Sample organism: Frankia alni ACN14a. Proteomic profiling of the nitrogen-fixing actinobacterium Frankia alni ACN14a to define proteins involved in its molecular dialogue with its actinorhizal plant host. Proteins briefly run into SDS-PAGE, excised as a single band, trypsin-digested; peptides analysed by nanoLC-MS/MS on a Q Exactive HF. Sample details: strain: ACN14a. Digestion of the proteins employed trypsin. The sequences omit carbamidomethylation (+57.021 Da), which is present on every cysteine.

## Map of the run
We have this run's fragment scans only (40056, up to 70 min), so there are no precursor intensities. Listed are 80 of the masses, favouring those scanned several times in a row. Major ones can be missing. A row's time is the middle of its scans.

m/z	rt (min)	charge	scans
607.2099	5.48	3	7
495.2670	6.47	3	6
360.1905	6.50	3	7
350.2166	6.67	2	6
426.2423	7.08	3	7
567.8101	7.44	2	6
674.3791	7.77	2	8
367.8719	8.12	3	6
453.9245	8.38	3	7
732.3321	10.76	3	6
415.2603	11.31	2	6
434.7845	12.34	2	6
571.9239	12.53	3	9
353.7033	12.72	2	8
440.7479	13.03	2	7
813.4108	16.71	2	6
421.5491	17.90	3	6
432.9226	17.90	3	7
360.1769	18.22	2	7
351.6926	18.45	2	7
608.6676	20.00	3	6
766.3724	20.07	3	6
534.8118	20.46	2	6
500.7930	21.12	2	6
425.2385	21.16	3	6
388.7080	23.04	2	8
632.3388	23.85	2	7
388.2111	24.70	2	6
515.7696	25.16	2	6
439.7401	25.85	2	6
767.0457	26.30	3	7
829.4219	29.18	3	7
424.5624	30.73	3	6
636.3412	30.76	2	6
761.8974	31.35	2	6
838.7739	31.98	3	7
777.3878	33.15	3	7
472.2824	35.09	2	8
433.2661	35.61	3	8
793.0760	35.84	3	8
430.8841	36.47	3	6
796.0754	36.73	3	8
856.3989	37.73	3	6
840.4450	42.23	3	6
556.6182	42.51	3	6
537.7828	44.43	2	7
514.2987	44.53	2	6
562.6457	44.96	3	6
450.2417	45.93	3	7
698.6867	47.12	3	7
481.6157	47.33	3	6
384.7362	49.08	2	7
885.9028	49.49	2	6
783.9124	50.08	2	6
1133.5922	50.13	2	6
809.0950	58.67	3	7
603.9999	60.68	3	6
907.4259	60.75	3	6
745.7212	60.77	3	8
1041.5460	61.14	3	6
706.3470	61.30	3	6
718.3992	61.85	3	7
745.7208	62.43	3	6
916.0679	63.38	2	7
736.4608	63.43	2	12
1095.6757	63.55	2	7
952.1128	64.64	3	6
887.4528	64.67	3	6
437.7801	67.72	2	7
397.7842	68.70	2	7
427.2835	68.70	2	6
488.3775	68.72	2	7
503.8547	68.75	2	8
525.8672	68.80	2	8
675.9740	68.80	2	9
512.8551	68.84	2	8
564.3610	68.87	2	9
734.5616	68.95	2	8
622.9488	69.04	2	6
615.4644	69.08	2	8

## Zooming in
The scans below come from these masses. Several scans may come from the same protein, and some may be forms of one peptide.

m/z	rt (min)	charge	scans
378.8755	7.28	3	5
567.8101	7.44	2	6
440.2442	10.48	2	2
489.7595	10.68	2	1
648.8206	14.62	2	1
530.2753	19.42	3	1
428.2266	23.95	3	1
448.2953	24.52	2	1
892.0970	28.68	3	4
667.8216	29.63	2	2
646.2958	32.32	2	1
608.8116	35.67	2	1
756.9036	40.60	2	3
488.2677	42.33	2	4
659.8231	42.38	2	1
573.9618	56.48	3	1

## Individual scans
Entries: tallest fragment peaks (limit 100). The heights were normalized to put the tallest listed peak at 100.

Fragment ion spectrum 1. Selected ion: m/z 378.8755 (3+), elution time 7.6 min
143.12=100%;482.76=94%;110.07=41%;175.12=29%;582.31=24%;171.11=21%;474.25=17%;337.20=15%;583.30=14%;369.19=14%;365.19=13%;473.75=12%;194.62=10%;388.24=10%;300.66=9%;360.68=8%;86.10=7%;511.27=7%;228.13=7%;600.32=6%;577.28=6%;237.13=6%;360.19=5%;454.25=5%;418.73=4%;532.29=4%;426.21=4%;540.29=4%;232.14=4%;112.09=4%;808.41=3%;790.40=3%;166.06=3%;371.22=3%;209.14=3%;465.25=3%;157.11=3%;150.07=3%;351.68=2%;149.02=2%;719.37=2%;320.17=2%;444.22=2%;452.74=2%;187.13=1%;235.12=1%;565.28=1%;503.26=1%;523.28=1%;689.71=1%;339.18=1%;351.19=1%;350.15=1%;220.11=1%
Ranking: {"AVGAVHPDGRR": "confident, 99%"}
Fragment annotation: 110.07 -> H immonium, 112.09 -> R-NH3 immonium, 143.12 -> a2, 157.11 -> y1-H2O, 171.11 -> b2, 175.12 -> y1, 194.62 -> y3²⁺, 209.14 -> internal VH-CO, 228.13 -> b3, 235.12 -> internal HP, 237.13 -> internal VH, 300.66 -> y5²⁺, 350.15 -> internal HPD, 360.19 -> y6-H2O²⁺, 360.68 -> y6-NH3²⁺, 365.19 -> internal GAVH, 369.19 -> y6²⁺, 371.22 -> y3-NH3, 388.24 -> y3, 418.73 -> y7²⁺, 426.21 -> internal PDGR, 454.25 -> y8²⁺, 473.75 -> y9-H2O²⁺, 474.25 -> y9-NH3²⁺, 482.76 -> y9²⁺, 523.28 -> y10-H2O²⁺, 532.29 -> y10²⁺, 582.31 -> y5-H2O, 583.30 -> y5-NH3, 600.32 -> y5, 719.37 -> y6-H2O

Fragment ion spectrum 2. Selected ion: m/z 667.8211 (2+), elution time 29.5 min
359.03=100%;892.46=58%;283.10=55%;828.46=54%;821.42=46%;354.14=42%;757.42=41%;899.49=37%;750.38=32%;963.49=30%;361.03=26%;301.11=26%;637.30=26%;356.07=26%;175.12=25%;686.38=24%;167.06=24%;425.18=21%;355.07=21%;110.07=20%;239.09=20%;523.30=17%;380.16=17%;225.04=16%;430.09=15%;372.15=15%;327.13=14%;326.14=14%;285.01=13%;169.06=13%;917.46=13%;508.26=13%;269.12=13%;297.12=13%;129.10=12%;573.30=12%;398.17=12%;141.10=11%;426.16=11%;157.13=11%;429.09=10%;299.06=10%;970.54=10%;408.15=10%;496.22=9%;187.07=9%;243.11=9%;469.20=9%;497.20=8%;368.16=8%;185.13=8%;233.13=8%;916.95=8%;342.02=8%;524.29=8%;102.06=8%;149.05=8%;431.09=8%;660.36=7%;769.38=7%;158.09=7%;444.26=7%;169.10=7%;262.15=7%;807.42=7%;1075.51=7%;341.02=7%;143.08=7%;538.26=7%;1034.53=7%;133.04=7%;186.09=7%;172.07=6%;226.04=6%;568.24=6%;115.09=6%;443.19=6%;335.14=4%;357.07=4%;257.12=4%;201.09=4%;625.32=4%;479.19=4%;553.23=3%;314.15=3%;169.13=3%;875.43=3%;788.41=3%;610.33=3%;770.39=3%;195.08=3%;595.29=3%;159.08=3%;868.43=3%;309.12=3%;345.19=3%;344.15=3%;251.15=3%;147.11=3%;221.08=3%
Ranking: {"EGNAAAALEVM[Oxidation]SR": "confident, 99%"}
Fragment annotation: 102.06 -> a1, 158.09 -> y1-NH3, 159.08 -> a2, 169.06 -> b2-H2O, 175.12 -> y1, 187.07 -> b2, 243.11 -> internal GNA, 257.12 -> internal NAA, 262.15 -> y2, 283.10 -> b3-H2O, 301.11 -> b3, 314.15 -> internal GNAA, 345.19 -> y3-CH4SO, 354.14 -> b4-H2O, 372.15 -> b4, 425.18 -> b5-H2O, 426.16 -> b5-NH3, 443.19 -> b5, 444.26 -> y4-CH4SO, 496.22 -> b6-H2O, 497.20 -> b6-NH3, 508.26 -> y4, 568.24 -> b7-NH3, 573.30 -> y5-CH4SO, 637.30 -> y5, 686.38 -> y6-CH4SO, 750.38 -> y6, 757.42 -> y7-CH4SO, 821.42 -> y7, 828.46 -> y8-CH4SO, 875.43 -> y8-NH3, 892.46 -> y8, 899.49 -> y9-CH4SO, 963.49 -> y9, 970.54 -> y10-CH4SO, 1034.53 -> y10

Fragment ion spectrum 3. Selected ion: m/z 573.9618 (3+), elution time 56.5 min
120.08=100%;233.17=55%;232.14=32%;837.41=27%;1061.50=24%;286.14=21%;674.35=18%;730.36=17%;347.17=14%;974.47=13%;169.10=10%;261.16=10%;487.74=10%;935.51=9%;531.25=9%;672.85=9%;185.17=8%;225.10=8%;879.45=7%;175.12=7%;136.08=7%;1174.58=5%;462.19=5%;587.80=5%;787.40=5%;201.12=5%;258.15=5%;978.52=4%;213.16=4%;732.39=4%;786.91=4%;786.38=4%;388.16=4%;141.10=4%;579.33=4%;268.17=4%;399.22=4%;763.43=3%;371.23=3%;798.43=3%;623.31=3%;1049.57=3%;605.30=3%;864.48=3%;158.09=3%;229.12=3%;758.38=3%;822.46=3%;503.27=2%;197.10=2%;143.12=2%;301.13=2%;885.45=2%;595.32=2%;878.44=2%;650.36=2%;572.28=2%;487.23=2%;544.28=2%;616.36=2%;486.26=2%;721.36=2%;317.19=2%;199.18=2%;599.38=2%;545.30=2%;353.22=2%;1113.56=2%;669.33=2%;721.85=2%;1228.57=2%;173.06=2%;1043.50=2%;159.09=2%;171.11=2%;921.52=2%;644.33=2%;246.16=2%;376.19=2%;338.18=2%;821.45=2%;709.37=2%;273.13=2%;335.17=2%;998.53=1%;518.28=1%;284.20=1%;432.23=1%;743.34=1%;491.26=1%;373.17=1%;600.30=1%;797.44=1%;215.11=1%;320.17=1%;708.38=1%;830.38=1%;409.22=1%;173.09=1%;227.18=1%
Ranking: {"FLDGLISHYVLDDGR": "confident, 99%"}
Fragment annotation: 120.08 -> F immonium, 136.08 -> Y immonium, 143.12 -> internal GL-CO, 158.09 -> y1-NH3, 171.11 -> internal GL, 173.06 -> internal DG, 175.12 -> y1, 185.17 -> internal VL-CO, 197.10 -> internal SH-CO, 199.18 -> internal LI-CO, 201.12 -> internal IS, 213.16 -> internal VL, 215.11 -> y2-NH3, 225.10 -> internal SH, 227.18 -> internal LI, 229.12 -> internal LD, 232.14 -> y2, 233.17 -> a2, 261.16 -> b2, 273.13 -> internal HY-CO, 284.20 -> internal GLI, 286.14 -> internal LDG, 301.13 -> internal HY, 320.17 -> internal ISH-H2O, 338.18 -> internal ISH, 347.17 -> y3, 371.23 -> internal GLIS, 376.19 -> b3, 388.16 -> internal SHY, 399.22 -> internal LDGL, 462.19 -> y4, 487.23 -> internal SHYV, 487.74 -> y8²⁺, 531.25 -> y9²⁺, 587.80 -> y10²⁺, 644.33 -> y11²⁺, 672.85 -> y12²⁺, 674.35 -> y6, 721.36 -> y13-H2O²⁺, 721.85 -> y13-NH3²⁺, 730.36 -> y13²⁺, 786.91 -> y14²⁺, 837.41 -> y7, 974.47 -> y8, 1043.50 -> y9-H2O, 1061.50 -> y9, 1174.58 -> y10

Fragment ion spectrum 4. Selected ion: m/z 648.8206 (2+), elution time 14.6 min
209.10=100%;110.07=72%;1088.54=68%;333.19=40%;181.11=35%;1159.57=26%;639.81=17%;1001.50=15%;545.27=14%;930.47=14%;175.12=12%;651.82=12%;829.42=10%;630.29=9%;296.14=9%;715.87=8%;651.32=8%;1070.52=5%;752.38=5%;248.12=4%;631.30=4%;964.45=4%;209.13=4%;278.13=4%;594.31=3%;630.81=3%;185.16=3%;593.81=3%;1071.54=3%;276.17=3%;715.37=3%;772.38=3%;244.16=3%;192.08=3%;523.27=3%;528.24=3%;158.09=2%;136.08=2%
Ranking: {"HASATGNLPDGTR": "confident, 99%"}
Fragment annotation: 110.07 -> H immonium, 158.09 -> y1-NH3, 175.12 -> y1, 181.11 -> a2, 209.10 -> b2, 276.17 -> y2, 278.13 -> b3-H2O, 296.14 -> b3, 333.19 -> y3, 528.24 -> y5-NH3, 545.27 -> y5, 639.81 -> parent-H2O²⁺, 752.38 -> b8, 829.42 -> y8, 930.47 -> y9, 964.45 -> b10, 1001.50 -> y10, 1070.52 -> y11-H2O, 1088.54 -> y11, 1159.57 -> y12

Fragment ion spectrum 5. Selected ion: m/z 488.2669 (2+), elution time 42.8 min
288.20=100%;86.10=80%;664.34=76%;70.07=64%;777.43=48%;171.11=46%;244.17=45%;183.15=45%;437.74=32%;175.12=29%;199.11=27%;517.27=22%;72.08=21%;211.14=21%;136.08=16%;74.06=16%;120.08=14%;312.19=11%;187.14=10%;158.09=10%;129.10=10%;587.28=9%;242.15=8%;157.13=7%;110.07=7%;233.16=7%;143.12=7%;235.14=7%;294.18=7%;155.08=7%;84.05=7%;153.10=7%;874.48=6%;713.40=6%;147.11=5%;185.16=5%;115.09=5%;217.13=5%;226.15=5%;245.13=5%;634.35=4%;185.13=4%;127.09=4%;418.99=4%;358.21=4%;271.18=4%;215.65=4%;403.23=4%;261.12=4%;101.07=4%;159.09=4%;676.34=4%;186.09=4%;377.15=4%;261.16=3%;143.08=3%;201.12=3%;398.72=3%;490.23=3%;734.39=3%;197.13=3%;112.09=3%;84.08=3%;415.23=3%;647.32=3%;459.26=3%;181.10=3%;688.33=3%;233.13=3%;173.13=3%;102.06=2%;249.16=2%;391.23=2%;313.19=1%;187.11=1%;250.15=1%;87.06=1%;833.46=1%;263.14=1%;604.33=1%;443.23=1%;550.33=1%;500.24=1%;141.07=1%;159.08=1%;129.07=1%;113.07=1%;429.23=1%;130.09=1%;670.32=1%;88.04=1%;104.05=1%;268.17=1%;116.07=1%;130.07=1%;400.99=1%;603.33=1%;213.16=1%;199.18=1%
Ranking: {"TPLFNDLR": "confident, 99%"}
Fragment annotation: 70.07 -> P immonium, 74.06 -> a1, 86.10 -> L/I immonium, 87.06 -> N immonium, 88.04 -> D immonium, 112.09 -> R-NH3 immonium, 120.08 -> F immonium, 158.09 -> y1-NH3, 171.11 -> a2, 175.12 -> y1, 181.10 -> b2-H2O, 183.15 -> internal PL-CO, 199.11 -> b2, 211.14 -> internal PL, 233.16 -> internal LF-CO, 261.16 -> internal LF, 271.18 -> y2-NH3, 288.20 -> y2, 294.18 -> b3-H2O, 312.19 -> b3, 358.21 -> internal PLF, 377.15 -> internal FND, 403.23 -> y3, 429.23 -> y7-NH3²⁺, 437.74 -> y7²⁺, 459.26 -> b4, 490.23 -> internal LFND, 500.24 -> y4-NH3, 517.27 -> y4, 587.28 -> internal PLFND, 647.32 -> y5-NH3, 664.34 -> y5, 670.32 -> b6-H2O, 688.33 -> b6, 777.43 -> y6, 874.48 -> y7

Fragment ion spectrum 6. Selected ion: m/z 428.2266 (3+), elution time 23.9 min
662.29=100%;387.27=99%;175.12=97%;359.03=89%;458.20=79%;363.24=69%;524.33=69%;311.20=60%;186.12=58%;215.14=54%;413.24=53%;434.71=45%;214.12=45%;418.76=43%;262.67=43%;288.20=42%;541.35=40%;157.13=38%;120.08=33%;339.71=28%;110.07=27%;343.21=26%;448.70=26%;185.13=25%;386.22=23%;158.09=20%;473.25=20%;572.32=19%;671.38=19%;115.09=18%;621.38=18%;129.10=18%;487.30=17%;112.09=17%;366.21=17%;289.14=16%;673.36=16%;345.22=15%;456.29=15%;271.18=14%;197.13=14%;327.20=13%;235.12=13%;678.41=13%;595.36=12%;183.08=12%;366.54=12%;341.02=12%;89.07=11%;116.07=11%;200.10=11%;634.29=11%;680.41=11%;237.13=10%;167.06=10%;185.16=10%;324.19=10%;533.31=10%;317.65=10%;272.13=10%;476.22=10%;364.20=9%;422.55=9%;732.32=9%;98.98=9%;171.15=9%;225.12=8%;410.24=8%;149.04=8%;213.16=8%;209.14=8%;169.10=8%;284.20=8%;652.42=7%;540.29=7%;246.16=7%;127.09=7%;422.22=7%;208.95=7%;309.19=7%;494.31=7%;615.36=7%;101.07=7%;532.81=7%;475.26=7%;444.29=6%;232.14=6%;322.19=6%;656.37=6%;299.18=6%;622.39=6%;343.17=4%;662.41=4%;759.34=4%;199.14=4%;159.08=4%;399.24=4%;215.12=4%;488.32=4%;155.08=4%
Ranking: {"ADRDFGPHVLR": "confident, 99%"}
Fragment annotation: 110.07 -> H immonium, 112.09 -> R-NH3 immonium, 120.08 -> F immonium, 127.09 -> internal GP-CO, 155.08 -> internal GP, 158.09 -> y1-NH3, 159.08 -> a2, 175.12 -> y1, 185.16 -> internal VL-CO, 209.14 -> internal HV-CO, 213.16 -> internal VL, 235.12 -> internal PH, 237.13 -> internal HV, 262.67 -> y4²⁺, 271.18 -> y2-NH3, 272.13 -> internal DR, 288.20 -> y2, 311.20 -> y5²⁺, 339.71 -> y6²⁺, 343.17 -> b3, 387.27 -> y3, 413.24 -> y7²⁺, 422.22 -> parent-H2O³⁺, 422.55 -> parent-NH3³⁺, 448.70 -> b8²⁺, 458.20 -> b4, 476.22 -> internal RDFG, 524.33 -> y4, 540.29 -> y9-NH3²⁺, 621.38 -> y5, 634.29 -> a6, 662.29 -> b6, 678.41 -> y6, 759.34 -> b7

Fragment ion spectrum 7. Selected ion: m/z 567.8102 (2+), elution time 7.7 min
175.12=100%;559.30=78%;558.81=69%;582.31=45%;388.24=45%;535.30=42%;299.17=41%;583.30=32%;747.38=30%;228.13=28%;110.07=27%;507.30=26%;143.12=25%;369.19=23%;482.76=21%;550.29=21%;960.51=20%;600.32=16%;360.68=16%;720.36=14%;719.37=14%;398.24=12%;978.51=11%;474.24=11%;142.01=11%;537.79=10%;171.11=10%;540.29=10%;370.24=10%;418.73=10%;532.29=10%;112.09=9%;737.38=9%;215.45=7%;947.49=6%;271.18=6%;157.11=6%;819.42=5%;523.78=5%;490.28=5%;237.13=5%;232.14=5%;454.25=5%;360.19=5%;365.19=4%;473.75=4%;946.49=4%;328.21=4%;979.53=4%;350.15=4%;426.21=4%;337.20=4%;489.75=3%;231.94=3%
The same neutral mass as scan 1, at another charge and at about the same time. The peaks in common include that scan's y1, y3, y5, y6²⁺, y7²⁺, y8²⁺, y9²⁺ and y10²⁺.
Ranking: {"AVGAVHPDGRR": "confident, 99%"}
Fragment annotation: 110.07 -> H immonium, 112.09 -> R-NH3 immonium, 143.12 -> a2, 157.11 -> y1-H2O, 171.11 -> b2, 175.12 -> y1, 228.13 -> b3, 237.13 -> internal VH, 271.18 -> a4, 299.17 -> b4, 350.15 -> internal HPD, 360.19 -> y6-H2O²⁺, 360.68 -> y6-NH3²⁺, 365.19 -> internal GAVH, 369.19 -> y6²⁺, 388.24 -> y3, 398.24 -> b5, 418.73 -> y7²⁺, 426.21 -> internal PDGR, 454.25 -> y8²⁺, 473.75 -> y9-H2O²⁺, 474.24 -> y9-NH3²⁺, 482.76 -> y9²⁺, 507.30 -> a6, 523.78 -> y10-NH3²⁺, 532.29 -> y10²⁺, 535.30 -> b6, 558.81 -> parent-H2O²⁺, 559.30 -> parent-NH3²⁺, 582.31 -> y5-H2O, 583.30 -> y5-NH3, 600.32 -> y5, 719.37 -> y6-H2O, 720.36 -> y6-NH3, 737.38 -> y6, 747.38 -> b8, 819.42 -> y7-NH3, 946.49 -> y9-H2O, 947.49 -> y9-NH3, 960.51 -> b10

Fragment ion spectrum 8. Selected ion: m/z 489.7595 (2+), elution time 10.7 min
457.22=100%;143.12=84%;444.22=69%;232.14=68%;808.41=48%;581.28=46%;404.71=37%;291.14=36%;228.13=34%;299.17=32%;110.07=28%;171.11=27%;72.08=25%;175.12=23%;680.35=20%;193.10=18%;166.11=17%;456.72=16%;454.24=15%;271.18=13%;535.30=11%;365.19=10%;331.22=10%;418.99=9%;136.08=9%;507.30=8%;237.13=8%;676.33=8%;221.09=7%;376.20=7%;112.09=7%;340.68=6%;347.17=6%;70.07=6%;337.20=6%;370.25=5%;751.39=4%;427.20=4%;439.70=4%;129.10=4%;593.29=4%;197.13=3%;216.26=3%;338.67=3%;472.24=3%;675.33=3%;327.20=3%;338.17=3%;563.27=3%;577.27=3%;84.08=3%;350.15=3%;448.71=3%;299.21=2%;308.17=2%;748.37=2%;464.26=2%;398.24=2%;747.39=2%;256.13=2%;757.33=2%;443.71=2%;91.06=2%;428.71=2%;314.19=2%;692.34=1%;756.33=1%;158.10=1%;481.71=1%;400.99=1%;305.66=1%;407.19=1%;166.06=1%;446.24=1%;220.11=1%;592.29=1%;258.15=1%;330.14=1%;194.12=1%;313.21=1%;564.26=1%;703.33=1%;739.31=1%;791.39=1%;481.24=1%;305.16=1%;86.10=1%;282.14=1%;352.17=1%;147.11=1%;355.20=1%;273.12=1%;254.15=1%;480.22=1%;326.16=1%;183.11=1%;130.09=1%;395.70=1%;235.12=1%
Against scan 1, this peptide measures about 156.10 Da lighter. The peaks in common include that scan's b2, b3 and y1. Shifted by that mass, divided by the ion's charge: that scan's y3 to 232.14 (y2 here), y5 to 444.22 (y4 here), y6²⁺ to 291.14 (y5²⁺ here), y7²⁺ to 340.68 (y6²⁺ here), y8²⁺ to 376.20 (y7²⁺ here).
Ranking: {"AVGAVHPDGR": "confident, 99%"}
Fragment annotation: 70.07 -> P immonium, 72.08 -> V immonium, 110.07 -> H immonium, 112.09 -> R-NH3 immonium, 143.12 -> a2, 171.11 -> b2, 175.12 -> y1, 228.13 -> b3, 232.14 -> y2, 235.12 -> internal HP, 237.13 -> internal VH, 271.18 -> a4, 282.14 -> y5-H2O²⁺, 291.14 -> y5²⁺, 299.17 -> b4, 308.17 -> internal AVH, 327.20 -> internal VGAV, 330.14 -> y3-NH3, 340.68 -> y6²⁺, 350.15 -> internal HPD, 365.19 -> internal GAVH, 370.25 -> a5, 376.20 -> y7²⁺, 395.70 -> y8-H2O²⁺, 398.24 -> b5, 404.71 -> y8²⁺, 427.20 -> y4-NH3, 444.22 -> y4, 454.24 -> y9²⁺, 481.24 -> parent-NH3²⁺, 507.30 -> a6, 535.30 -> b6, 563.27 -> y5-H2O, 564.26 -> y5-NH3, 581.28 -> y5, 680.35 -> y6, 747.39 -> b8, 751.39 -> y7, 808.41 -> y8

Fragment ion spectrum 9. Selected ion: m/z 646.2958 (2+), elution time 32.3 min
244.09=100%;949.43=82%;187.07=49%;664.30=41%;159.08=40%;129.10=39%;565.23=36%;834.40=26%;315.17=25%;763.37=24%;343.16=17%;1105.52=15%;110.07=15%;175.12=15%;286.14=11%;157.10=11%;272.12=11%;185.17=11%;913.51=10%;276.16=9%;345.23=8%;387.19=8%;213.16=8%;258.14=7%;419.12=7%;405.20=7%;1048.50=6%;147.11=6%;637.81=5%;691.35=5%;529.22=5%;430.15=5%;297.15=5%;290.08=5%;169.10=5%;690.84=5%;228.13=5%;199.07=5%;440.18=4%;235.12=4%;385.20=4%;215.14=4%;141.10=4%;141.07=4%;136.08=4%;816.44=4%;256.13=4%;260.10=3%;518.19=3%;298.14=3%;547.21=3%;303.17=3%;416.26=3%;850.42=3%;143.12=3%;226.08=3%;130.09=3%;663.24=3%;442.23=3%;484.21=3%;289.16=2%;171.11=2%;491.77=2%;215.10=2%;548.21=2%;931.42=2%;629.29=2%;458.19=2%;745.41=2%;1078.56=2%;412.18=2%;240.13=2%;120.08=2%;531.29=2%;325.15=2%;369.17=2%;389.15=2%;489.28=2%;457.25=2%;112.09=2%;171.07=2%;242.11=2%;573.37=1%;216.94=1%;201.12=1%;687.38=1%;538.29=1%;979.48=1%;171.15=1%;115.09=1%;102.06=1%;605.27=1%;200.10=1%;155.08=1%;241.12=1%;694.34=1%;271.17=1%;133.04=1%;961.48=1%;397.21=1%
Ranking: {"DAGVDAVVCEEK": "confident, 99%"}
Fragment annotation: 102.06 -> E immonium, 129.10 -> y1-H2O, 130.09 -> y1-NH3, 133.04 -> C(cam) immonium, 143.12 -> internal AV-CO, 147.11 -> y1, 157.10 -> internal GV, 159.08 -> a2, 171.11 -> internal AV, 187.07 -> b2, 215.10 -> internal VD, 226.08 -> b3-H2O, 228.13 -> internal AGV, 244.09 -> b3, 258.14 -> y2-H2O, 272.12 -> internal GVD, 276.16 -> y2, 286.14 -> internal VDA, 290.08 -> internal CE, 315.17 -> a4, 325.15 -> b4-H2O, 343.16 -> b4, 387.19 -> y3-H2O, 389.15 -> internal VCE, 405.20 -> y3, 419.12 -> internal CEE, 440.18 -> b5-H2O, 458.19 -> b5, 547.21 -> y4-H2O, 548.21 -> y4-NH3, 565.23 -> y4, 664.30 -> y5, 763.37 -> y6, 834.40 -> y7, 931.42 -> y8-H2O, 949.43 -> y8, 1048.50 -> y9, 1105.52 -> y10

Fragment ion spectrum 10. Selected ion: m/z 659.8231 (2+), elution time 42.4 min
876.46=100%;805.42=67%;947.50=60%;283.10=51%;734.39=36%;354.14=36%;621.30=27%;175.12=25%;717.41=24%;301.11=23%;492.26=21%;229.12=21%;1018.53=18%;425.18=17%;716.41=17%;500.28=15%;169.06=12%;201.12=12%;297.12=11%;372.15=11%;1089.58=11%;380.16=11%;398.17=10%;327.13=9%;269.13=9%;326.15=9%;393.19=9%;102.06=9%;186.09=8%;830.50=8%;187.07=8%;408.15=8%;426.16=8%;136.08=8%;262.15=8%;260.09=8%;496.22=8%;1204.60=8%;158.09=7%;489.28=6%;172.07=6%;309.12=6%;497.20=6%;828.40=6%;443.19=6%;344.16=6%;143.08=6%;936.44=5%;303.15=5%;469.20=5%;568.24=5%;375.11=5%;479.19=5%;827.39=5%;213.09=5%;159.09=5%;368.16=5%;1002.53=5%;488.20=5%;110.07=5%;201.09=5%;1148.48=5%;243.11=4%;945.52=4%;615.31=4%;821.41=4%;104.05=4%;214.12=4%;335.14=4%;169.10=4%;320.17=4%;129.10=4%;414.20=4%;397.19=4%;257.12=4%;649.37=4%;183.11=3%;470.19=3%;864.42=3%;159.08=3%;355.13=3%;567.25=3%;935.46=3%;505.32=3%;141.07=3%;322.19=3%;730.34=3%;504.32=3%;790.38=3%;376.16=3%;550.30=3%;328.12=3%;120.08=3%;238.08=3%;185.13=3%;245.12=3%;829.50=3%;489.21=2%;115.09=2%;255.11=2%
Against scan 2, this peptide measures about 16.00 Da lighter. Recurring here: that scan's b2, b3, b4, b5, y1 and y2. Moved by the same mass: scan 2's y4 to 492.26, y5 to 621.30, y6 to 734.39, y7 to 805.42, y8 to 876.46.
Ranking: {"EGNAAAALEVMSR": "confident, 99%"}
Fragment annotation: 102.06 -> a1, 104.05 -> M immonium, 115.09 -> internal AA-CO, 143.08 -> internal AA, 158.09 -> y1-NH3, 159.08 -> a2, 169.06 -> b2-H2O, 172.07 -> internal GN, 175.12 -> y1, 185.13 -> internal AL, 186.09 -> internal NA, 187.07 -> b2, 201.12 -> internal EV-CO, 214.12 -> internal AAA, 229.12 -> internal EV, 243.11 -> internal GNA, 245.12 -> y2-NH3, 257.12 -> internal NAA, 262.15 -> y2, 283.10 -> b3-H2O, 301.11 -> b3, 344.16 -> a4, 354.14 -> b4-H2O, 372.15 -> b4, 376.16 -> y3-NH3, 393.19 -> y3, 425.18 -> b5-H2O, 426.16 -> b5-NH3, 443.19 -> b5, 492.26 -> y4, 496.22 -> b6-H2O, 497.20 -> b6-NH3, 567.25 -> b7-H2O, 568.24 -> b7-NH3, 621.30 -> y5, 734.39 -> y6, 805.42 -> y7, 827.39 -> b9, 876.46 -> y8, 947.50 -> y9, 1018.53 -> y10

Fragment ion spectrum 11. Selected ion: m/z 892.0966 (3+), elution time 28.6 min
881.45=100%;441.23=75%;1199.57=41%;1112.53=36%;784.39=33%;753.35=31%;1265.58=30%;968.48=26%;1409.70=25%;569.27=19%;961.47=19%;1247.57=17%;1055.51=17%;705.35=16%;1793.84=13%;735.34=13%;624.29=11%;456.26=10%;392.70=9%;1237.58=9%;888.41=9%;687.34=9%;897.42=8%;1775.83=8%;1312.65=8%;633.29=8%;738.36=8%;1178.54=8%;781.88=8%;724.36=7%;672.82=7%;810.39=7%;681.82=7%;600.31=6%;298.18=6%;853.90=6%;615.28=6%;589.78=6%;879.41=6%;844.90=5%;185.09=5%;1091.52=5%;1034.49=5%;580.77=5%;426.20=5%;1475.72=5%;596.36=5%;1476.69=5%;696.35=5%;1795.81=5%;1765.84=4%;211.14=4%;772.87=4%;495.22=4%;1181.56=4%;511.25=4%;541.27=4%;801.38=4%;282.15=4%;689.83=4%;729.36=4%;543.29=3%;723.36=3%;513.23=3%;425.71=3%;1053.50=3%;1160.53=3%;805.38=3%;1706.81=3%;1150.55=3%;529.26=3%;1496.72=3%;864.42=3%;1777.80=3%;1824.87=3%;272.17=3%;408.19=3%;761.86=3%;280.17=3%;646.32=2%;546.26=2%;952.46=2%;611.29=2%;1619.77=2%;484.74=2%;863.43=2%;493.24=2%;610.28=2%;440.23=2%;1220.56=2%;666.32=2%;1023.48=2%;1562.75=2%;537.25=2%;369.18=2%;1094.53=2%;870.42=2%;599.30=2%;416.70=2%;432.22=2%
Ranking: {"PDRAEPSPPSGSSPLSGSSPPSGSPSPR": "confident, 99%"}
Fragment annotation: 185.09 -> a2, 211.14 -> internal PL, 272.17 -> y2, 280.17 -> internal SPL-H2O, 282.15 -> internal PSP, 298.18 -> internal SPL, 369.18 -> b3, 392.70 -> y8²⁺, 416.70 -> b8-H2O²⁺, 425.71 -> b8²⁺, 426.20 -> internal PPSGS, 432.22 -> y9-H2O²⁺, 440.23 -> b4, 441.23 -> y9²⁺, 456.26 -> y4, 484.74 -> y10²⁺, 513.23 -> internal PPSGSS, 537.25 -> b11-H2O²⁺, 543.29 -> y5, 546.26 -> b11²⁺, 569.27 -> b5, 580.77 -> b12-H2O²⁺, 589.78 -> b12²⁺, 600.31 -> y6, 624.29 -> b13-H2O²⁺, 633.29 -> b13²⁺, 666.32 -> b6, 672.82 -> b14-H2O²⁺, 681.82 -> b14²⁺, 687.34 -> y7, 696.35 -> y15-H2O²⁺, 705.35 -> y15²⁺, 729.36 -> b15-H2O²⁺, 735.34 -> b7-H2O, 738.36 -> b15²⁺, 753.35 -> b7, 772.87 -> b16-H2O²⁺, 781.88 -> b16²⁺, 784.39 -> y8, 801.38 -> b17-H2O²⁺, 810.39 -> b17²⁺, 844.90 -> b18-H2O²⁺, 853.90 -> b18²⁺, 863.43 -> y9-H2O, 864.42 -> y19²⁺, 881.45 -> y9, 888.41 -> b19-H2O²⁺, 897.42 -> b19²⁺, 952.46 -> y21-H2O²⁺, 961.47 -> y21²⁺, 968.48 -> y10, 1034.49 -> b10, 1053.50 -> y23²⁺, 1055.51 -> y11, 1091.52 -> b11, 1094.53 -> y12-H2O, 1112.53 -> y12, 1150.55 -> a12, 1160.53 -> b12-H2O, 1178.54 -> b12, 1181.56 -> y13-H2O, 1199.57 -> y13, 1237.58 -> a13, 1247.57 -> b13-H2O, 1265.58 -> b13, 1312.65 -> y14, 1409.70 -> y15, 1475.72 -> b15, 1562.75 -> b16, 1619.77 -> b17, 1706.81 -> b18, 1765.84 -> a19, 1775.83 -> b19-H2O, 1793.84 -> b19, 1824.87 -> y20

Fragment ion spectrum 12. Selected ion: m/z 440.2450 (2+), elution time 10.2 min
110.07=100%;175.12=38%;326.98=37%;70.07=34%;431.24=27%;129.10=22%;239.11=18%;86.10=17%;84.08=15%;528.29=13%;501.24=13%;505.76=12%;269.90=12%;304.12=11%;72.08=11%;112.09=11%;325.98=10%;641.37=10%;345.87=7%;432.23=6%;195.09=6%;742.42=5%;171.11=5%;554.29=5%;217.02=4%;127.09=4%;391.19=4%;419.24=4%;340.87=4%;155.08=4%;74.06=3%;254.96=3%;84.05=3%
Ranking: {"HTLGPGAAR": "fairly confident, 95%"}
Fragment annotation: 70.07 -> P immonium, 74.06 -> T immonium, 86.10 -> L/I immonium, 110.07 -> H immonium, 112.09 -> R-NH3 immonium, 127.09 -> internal GP-CO, 155.08 -> internal GP, 171.11 -> internal LG, 175.12 -> y1, 239.11 -> b2, 431.24 -> parent-H2O²⁺, 528.29 -> y6, 641.37 -> y7, 742.42 -> y8

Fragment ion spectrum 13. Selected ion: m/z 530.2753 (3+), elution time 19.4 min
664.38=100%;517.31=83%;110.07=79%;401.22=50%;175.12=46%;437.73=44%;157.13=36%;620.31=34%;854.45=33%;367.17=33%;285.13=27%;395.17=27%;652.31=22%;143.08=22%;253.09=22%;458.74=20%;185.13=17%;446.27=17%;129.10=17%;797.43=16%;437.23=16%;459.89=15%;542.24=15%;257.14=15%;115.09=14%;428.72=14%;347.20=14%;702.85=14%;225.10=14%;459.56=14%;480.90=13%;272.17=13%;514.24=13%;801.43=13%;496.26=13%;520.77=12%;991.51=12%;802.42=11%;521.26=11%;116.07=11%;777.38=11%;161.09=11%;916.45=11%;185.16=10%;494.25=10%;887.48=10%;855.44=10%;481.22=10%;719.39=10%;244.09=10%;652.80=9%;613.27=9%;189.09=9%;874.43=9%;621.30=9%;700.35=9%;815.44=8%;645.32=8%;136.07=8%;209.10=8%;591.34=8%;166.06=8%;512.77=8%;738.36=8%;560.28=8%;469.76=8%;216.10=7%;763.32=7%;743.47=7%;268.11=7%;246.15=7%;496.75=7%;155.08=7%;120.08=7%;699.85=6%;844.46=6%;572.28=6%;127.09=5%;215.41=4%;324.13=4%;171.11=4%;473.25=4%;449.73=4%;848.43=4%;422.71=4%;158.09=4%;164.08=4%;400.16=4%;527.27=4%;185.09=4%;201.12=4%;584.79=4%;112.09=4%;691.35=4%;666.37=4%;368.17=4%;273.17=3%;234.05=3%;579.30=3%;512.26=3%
Ranking: {"LADGAVAHGPATAGQPR": "fairly confident, 90%"}
Fragment annotation: 110.07 -> H immonium, 112.09 -> R-NH3 immonium, 157.13 -> a2, 158.09 -> y1-NH3, 175.12 -> y1, 185.13 -> b2, 244.09 -> internal ADG, 272.17 -> y2, 496.26 -> y10²⁺, 702.85 -> y15²⁺, 797.43 -> y8, 854.45 -> y9, 991.51 -> y10
Looks chimeric with: AADHFAVTAR, 2+, precursor 529.77. Ions: 143.08 -> b2, 347.20 -> y3, 395.17 -> b4, 446.27 -> y4, 517.31 -> y5, 542.24 -> b5, 664.38 -> y6, 801.43 -> y7

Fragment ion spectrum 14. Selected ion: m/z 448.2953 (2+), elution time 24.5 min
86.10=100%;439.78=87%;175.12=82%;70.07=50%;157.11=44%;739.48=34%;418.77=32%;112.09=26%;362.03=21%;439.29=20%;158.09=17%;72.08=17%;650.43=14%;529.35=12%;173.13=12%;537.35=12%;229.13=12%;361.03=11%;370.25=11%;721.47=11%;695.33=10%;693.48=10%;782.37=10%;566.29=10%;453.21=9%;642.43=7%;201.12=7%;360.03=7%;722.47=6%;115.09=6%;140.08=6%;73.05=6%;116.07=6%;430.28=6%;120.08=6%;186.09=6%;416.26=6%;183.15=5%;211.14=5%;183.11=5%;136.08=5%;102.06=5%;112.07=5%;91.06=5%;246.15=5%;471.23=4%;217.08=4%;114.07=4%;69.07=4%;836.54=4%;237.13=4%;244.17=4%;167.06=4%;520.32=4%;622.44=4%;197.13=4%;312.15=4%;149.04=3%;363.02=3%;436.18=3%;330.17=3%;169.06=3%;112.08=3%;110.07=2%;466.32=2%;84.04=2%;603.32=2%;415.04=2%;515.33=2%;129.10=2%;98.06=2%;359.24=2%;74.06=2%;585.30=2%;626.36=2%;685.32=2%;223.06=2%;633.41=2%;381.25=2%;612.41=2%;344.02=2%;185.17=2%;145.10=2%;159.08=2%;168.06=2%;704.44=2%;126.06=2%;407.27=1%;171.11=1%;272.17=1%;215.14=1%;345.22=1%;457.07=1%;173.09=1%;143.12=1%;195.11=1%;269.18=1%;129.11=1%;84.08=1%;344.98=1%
Ranking: {"RPLVALAR": "confident, 99%"}
Fragment annotation: 70.07 -> P immonium, 72.08 -> V immonium, 86.10 -> L/I immonium, 112.09 -> R-NH3 immonium, 129.11 -> a1, 143.12 -> internal VA-CO, 157.11 -> y1-H2O, 158.09 -> y1-NH3, 171.11 -> internal VA, 175.12 -> y1, 183.15 -> internal PL-CO, 211.14 -> internal PL, 229.13 -> y2-NH3, 237.13 -> b2-NH3, 246.15 -> y2, 269.18 -> b5²⁺, 359.24 -> y3, 370.25 -> y7²⁺, 381.25 -> internal PLVA, 430.28 -> y4, 439.29 -> parent-H2O²⁺, 439.78 -> parent-NH3²⁺, 466.32 -> b4, 520.32 -> b5-NH3, 529.35 -> y5, 537.35 -> b5, 622.44 -> a6, 633.41 -> b6-NH3, 642.43 -> y6, 650.43 -> b6, 693.48 -> a7, 704.44 -> b7-NH3, 721.47 -> b7, 739.48 -> y7
Looks chimeric with: ISEIYDR, 2+, precursor 448.23. Ions: 201.12 -> b2, 330.17 -> b3, 453.21 -> y3, 566.29 -> y4, 695.33 -> y5, 782.37 -> y6

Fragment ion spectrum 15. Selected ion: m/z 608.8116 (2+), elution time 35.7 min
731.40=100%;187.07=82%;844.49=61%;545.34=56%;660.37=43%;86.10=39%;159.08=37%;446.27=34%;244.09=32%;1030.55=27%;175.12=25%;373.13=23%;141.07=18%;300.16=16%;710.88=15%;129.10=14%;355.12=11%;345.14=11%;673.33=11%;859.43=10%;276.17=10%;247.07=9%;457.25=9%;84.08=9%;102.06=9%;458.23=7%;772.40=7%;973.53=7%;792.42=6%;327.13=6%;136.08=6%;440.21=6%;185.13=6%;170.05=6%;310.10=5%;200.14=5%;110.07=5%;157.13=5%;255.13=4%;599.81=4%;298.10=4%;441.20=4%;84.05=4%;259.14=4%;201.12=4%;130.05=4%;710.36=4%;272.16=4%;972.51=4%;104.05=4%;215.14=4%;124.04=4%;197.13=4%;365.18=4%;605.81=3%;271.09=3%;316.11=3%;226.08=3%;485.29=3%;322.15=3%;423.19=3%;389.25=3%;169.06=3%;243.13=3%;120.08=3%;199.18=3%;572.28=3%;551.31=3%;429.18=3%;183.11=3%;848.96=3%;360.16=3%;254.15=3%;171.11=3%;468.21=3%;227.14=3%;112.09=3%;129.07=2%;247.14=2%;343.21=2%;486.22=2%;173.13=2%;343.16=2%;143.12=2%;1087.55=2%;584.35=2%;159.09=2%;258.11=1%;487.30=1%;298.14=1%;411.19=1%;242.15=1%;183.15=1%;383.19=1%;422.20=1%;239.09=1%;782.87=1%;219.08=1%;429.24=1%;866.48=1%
Ranking: {"GEGEIADVGITR": "confident, 99%"}
Fragment annotation: 84.05 -> E-H2O immonium, 86.10 -> L/I immonium, 102.06 -> E immonium, 112.09 -> R-NH3 immonium, 143.12 -> internal GI-CO, 157.13 -> internal IA-CO, 159.08 -> a2, 169.06 -> b2-H2O, 171.11 -> internal GI, 175.12 -> y1, 185.13 -> internal IA, 187.07 -> b2, 197.13 -> internal IT-H2O, 215.14 -> internal IT, 226.08 -> b3-H2O, 243.13 -> internal EI, 244.09 -> b3, 254.15 -> internal GIT-H2O, 259.14 -> y2-NH3, 272.16 -> internal GIT, 276.17 -> y2, 298.10 -> internal EGE-H2O, 300.16 -> internal GEI, 316.11 -> internal EGE, 343.16 -> internal ADVG, 345.14 -> a4, 355.12 -> b4-H2O, 373.13 -> b4, 389.25 -> y3, 429.24 -> y4-NH3, 446.27 -> y4, 458.23 -> a5, 468.21 -> b5-H2O, 486.22 -> b5, 545.34 -> y5, 599.81 -> parent-H2O²⁺, 660.37 -> y6, 731.40 -> y7, 844.49 -> y8, 973.53 -> y9, 1030.55 -> y10

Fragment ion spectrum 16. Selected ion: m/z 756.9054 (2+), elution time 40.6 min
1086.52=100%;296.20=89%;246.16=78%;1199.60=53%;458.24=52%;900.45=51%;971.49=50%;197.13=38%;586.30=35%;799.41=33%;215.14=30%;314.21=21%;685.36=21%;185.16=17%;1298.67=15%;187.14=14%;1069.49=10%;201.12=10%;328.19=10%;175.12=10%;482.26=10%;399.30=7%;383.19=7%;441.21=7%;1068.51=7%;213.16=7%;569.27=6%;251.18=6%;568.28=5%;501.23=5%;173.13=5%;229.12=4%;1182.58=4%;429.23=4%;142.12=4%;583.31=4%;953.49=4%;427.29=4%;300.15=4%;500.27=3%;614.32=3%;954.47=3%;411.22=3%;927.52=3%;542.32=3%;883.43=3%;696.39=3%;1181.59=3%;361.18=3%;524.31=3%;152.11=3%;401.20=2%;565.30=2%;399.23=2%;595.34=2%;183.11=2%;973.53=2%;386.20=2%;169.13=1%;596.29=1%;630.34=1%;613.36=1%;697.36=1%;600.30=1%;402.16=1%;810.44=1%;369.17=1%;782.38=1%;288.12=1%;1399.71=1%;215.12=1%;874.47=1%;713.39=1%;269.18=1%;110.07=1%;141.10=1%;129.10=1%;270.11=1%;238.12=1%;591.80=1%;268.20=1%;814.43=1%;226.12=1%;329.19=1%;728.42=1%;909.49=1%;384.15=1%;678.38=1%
Ranking: {"LTVIDATNVQPDAR": "confident, 99%"}
Fragment annotation: 173.13 -> internal TV-CO, 175.12 -> y1, 183.11 -> internal TV-H2O, 185.16 -> internal VI-CO, 187.14 -> a2, 197.13 -> b2-H2O, 201.12 -> internal TV, 213.16 -> internal VI, 215.14 -> b2, 226.12 -> internal QP, 229.12 -> internal ID, 246.16 -> y2, 270.11 -> internal DAT-H2O, 288.12 -> internal DAT, 296.20 -> b3-H2O, 300.15 -> internal IDA, 314.21 -> b3, 328.19 -> internal VID, 361.18 -> y3, 386.20 -> internal ATNV, 399.30 -> a4, 401.20 -> internal IDAT, 402.16 -> internal DATN, 427.29 -> b4, 429.23 -> internal TVID, 441.21 -> y4-NH3, 458.24 -> y4, 524.31 -> b5-H2O, 542.32 -> b5, 569.27 -> y5-NH3, 586.30 -> y5, 595.34 -> b6-H2O, 600.30 -> y11²⁺, 613.36 -> b6, 685.36 -> y6, 696.39 -> b7-H2O, 782.38 -> y7-NH3, 799.41 -> y7, 810.44 -> b8-H2O, 883.43 -> y8-NH3, 900.45 -> y8, 927.52 -> b9, 953.49 -> y9-H2O, 954.47 -> y9-NH3, 971.49 -> y9, 1068.51 -> y10-H2O, 1069.49 -> y10-NH3, 1086.52 -> y10, 1181.59 -> y11-H2O, 1182.58 -> y11-NH3, 1199.60 -> y11, 1298.67 -> y12, 1399.71 -> y13

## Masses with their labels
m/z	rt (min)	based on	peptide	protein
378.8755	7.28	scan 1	AVGAVHPDGRR	Serine/threonine protein phosphatase (Q0RTY8)
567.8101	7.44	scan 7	AVGAVHPDGRR	Serine/threonine protein phosphatase (Q0RTY8)
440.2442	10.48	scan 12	HTLGPGAAR	Rieske domain-containing protein (Q0RSS1)
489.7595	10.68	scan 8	AVGAVHPDGR	Serine/threonine protein phosphatase (Q0RTY8)
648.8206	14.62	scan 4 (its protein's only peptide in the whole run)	HASATGNLPDGTR	LysR-family transcriptional regulator (Q0RE29) (rests on one peptide)
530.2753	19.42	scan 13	LADGAVAHGPATAGQPR	Rieske domain-containing protein (Q0RSS1)
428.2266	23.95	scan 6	ADRDFGPHVLR	Serine/threonine protein phosphatase (Q0RTY8)
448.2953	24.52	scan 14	RPLVALAR	Serine/threonine protein phosphatase (Q0RTY8)
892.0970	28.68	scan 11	PDRAEPSPPSGSSPLSGSSPPSGSPSPR	Serine/threonine protein phosphatase (Q0RTY8)
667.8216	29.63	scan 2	EGNAAAALEVM[Oxidation]SR	Serine/threonine protein phosphatase (Q0RTY8)
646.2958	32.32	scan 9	DAGVDAVVCEEK	Serine/threonine protein phosphatase (Q0RTY8)
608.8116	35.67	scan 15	GEGEIADVGITR	Serine/threonine protein phosphatase (Q0RTY8)
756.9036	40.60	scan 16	LTVIDATNVQPDAR	Serine/threonine protein phosphatase (Q0RTY8)
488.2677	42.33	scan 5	TPLFNDLR	Serine/threonine protein phosphatase (Q0RTY8)
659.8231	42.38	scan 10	EGNAAAALEVMSR	Serine/threonine protein phosphatase (Q0RTY8)
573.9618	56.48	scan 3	FLDGLISHYVLDDGR	Serine/threonine protein phosphatase (Q0RTY8)

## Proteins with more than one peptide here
- Scans 1, 2, 3, 5, 6, 7, 8, 9, 10, 11, 14, 15 and 16: 11 peptides of Serine/threonine protein phosphatase (FRAAL0280, Q0RTY8). These scans cover residues 3-30, 103-124, 150-160, 186-205, 243-253, 330-344, 514-526 and 565-576 of its 900 residues.
- Scans 12 and 13: 2 peptides of Rieske domain-containing protein (FRAAL0715, Q0RSS1). These scans cover residues 11-19 and 240-256 of its 276 residues.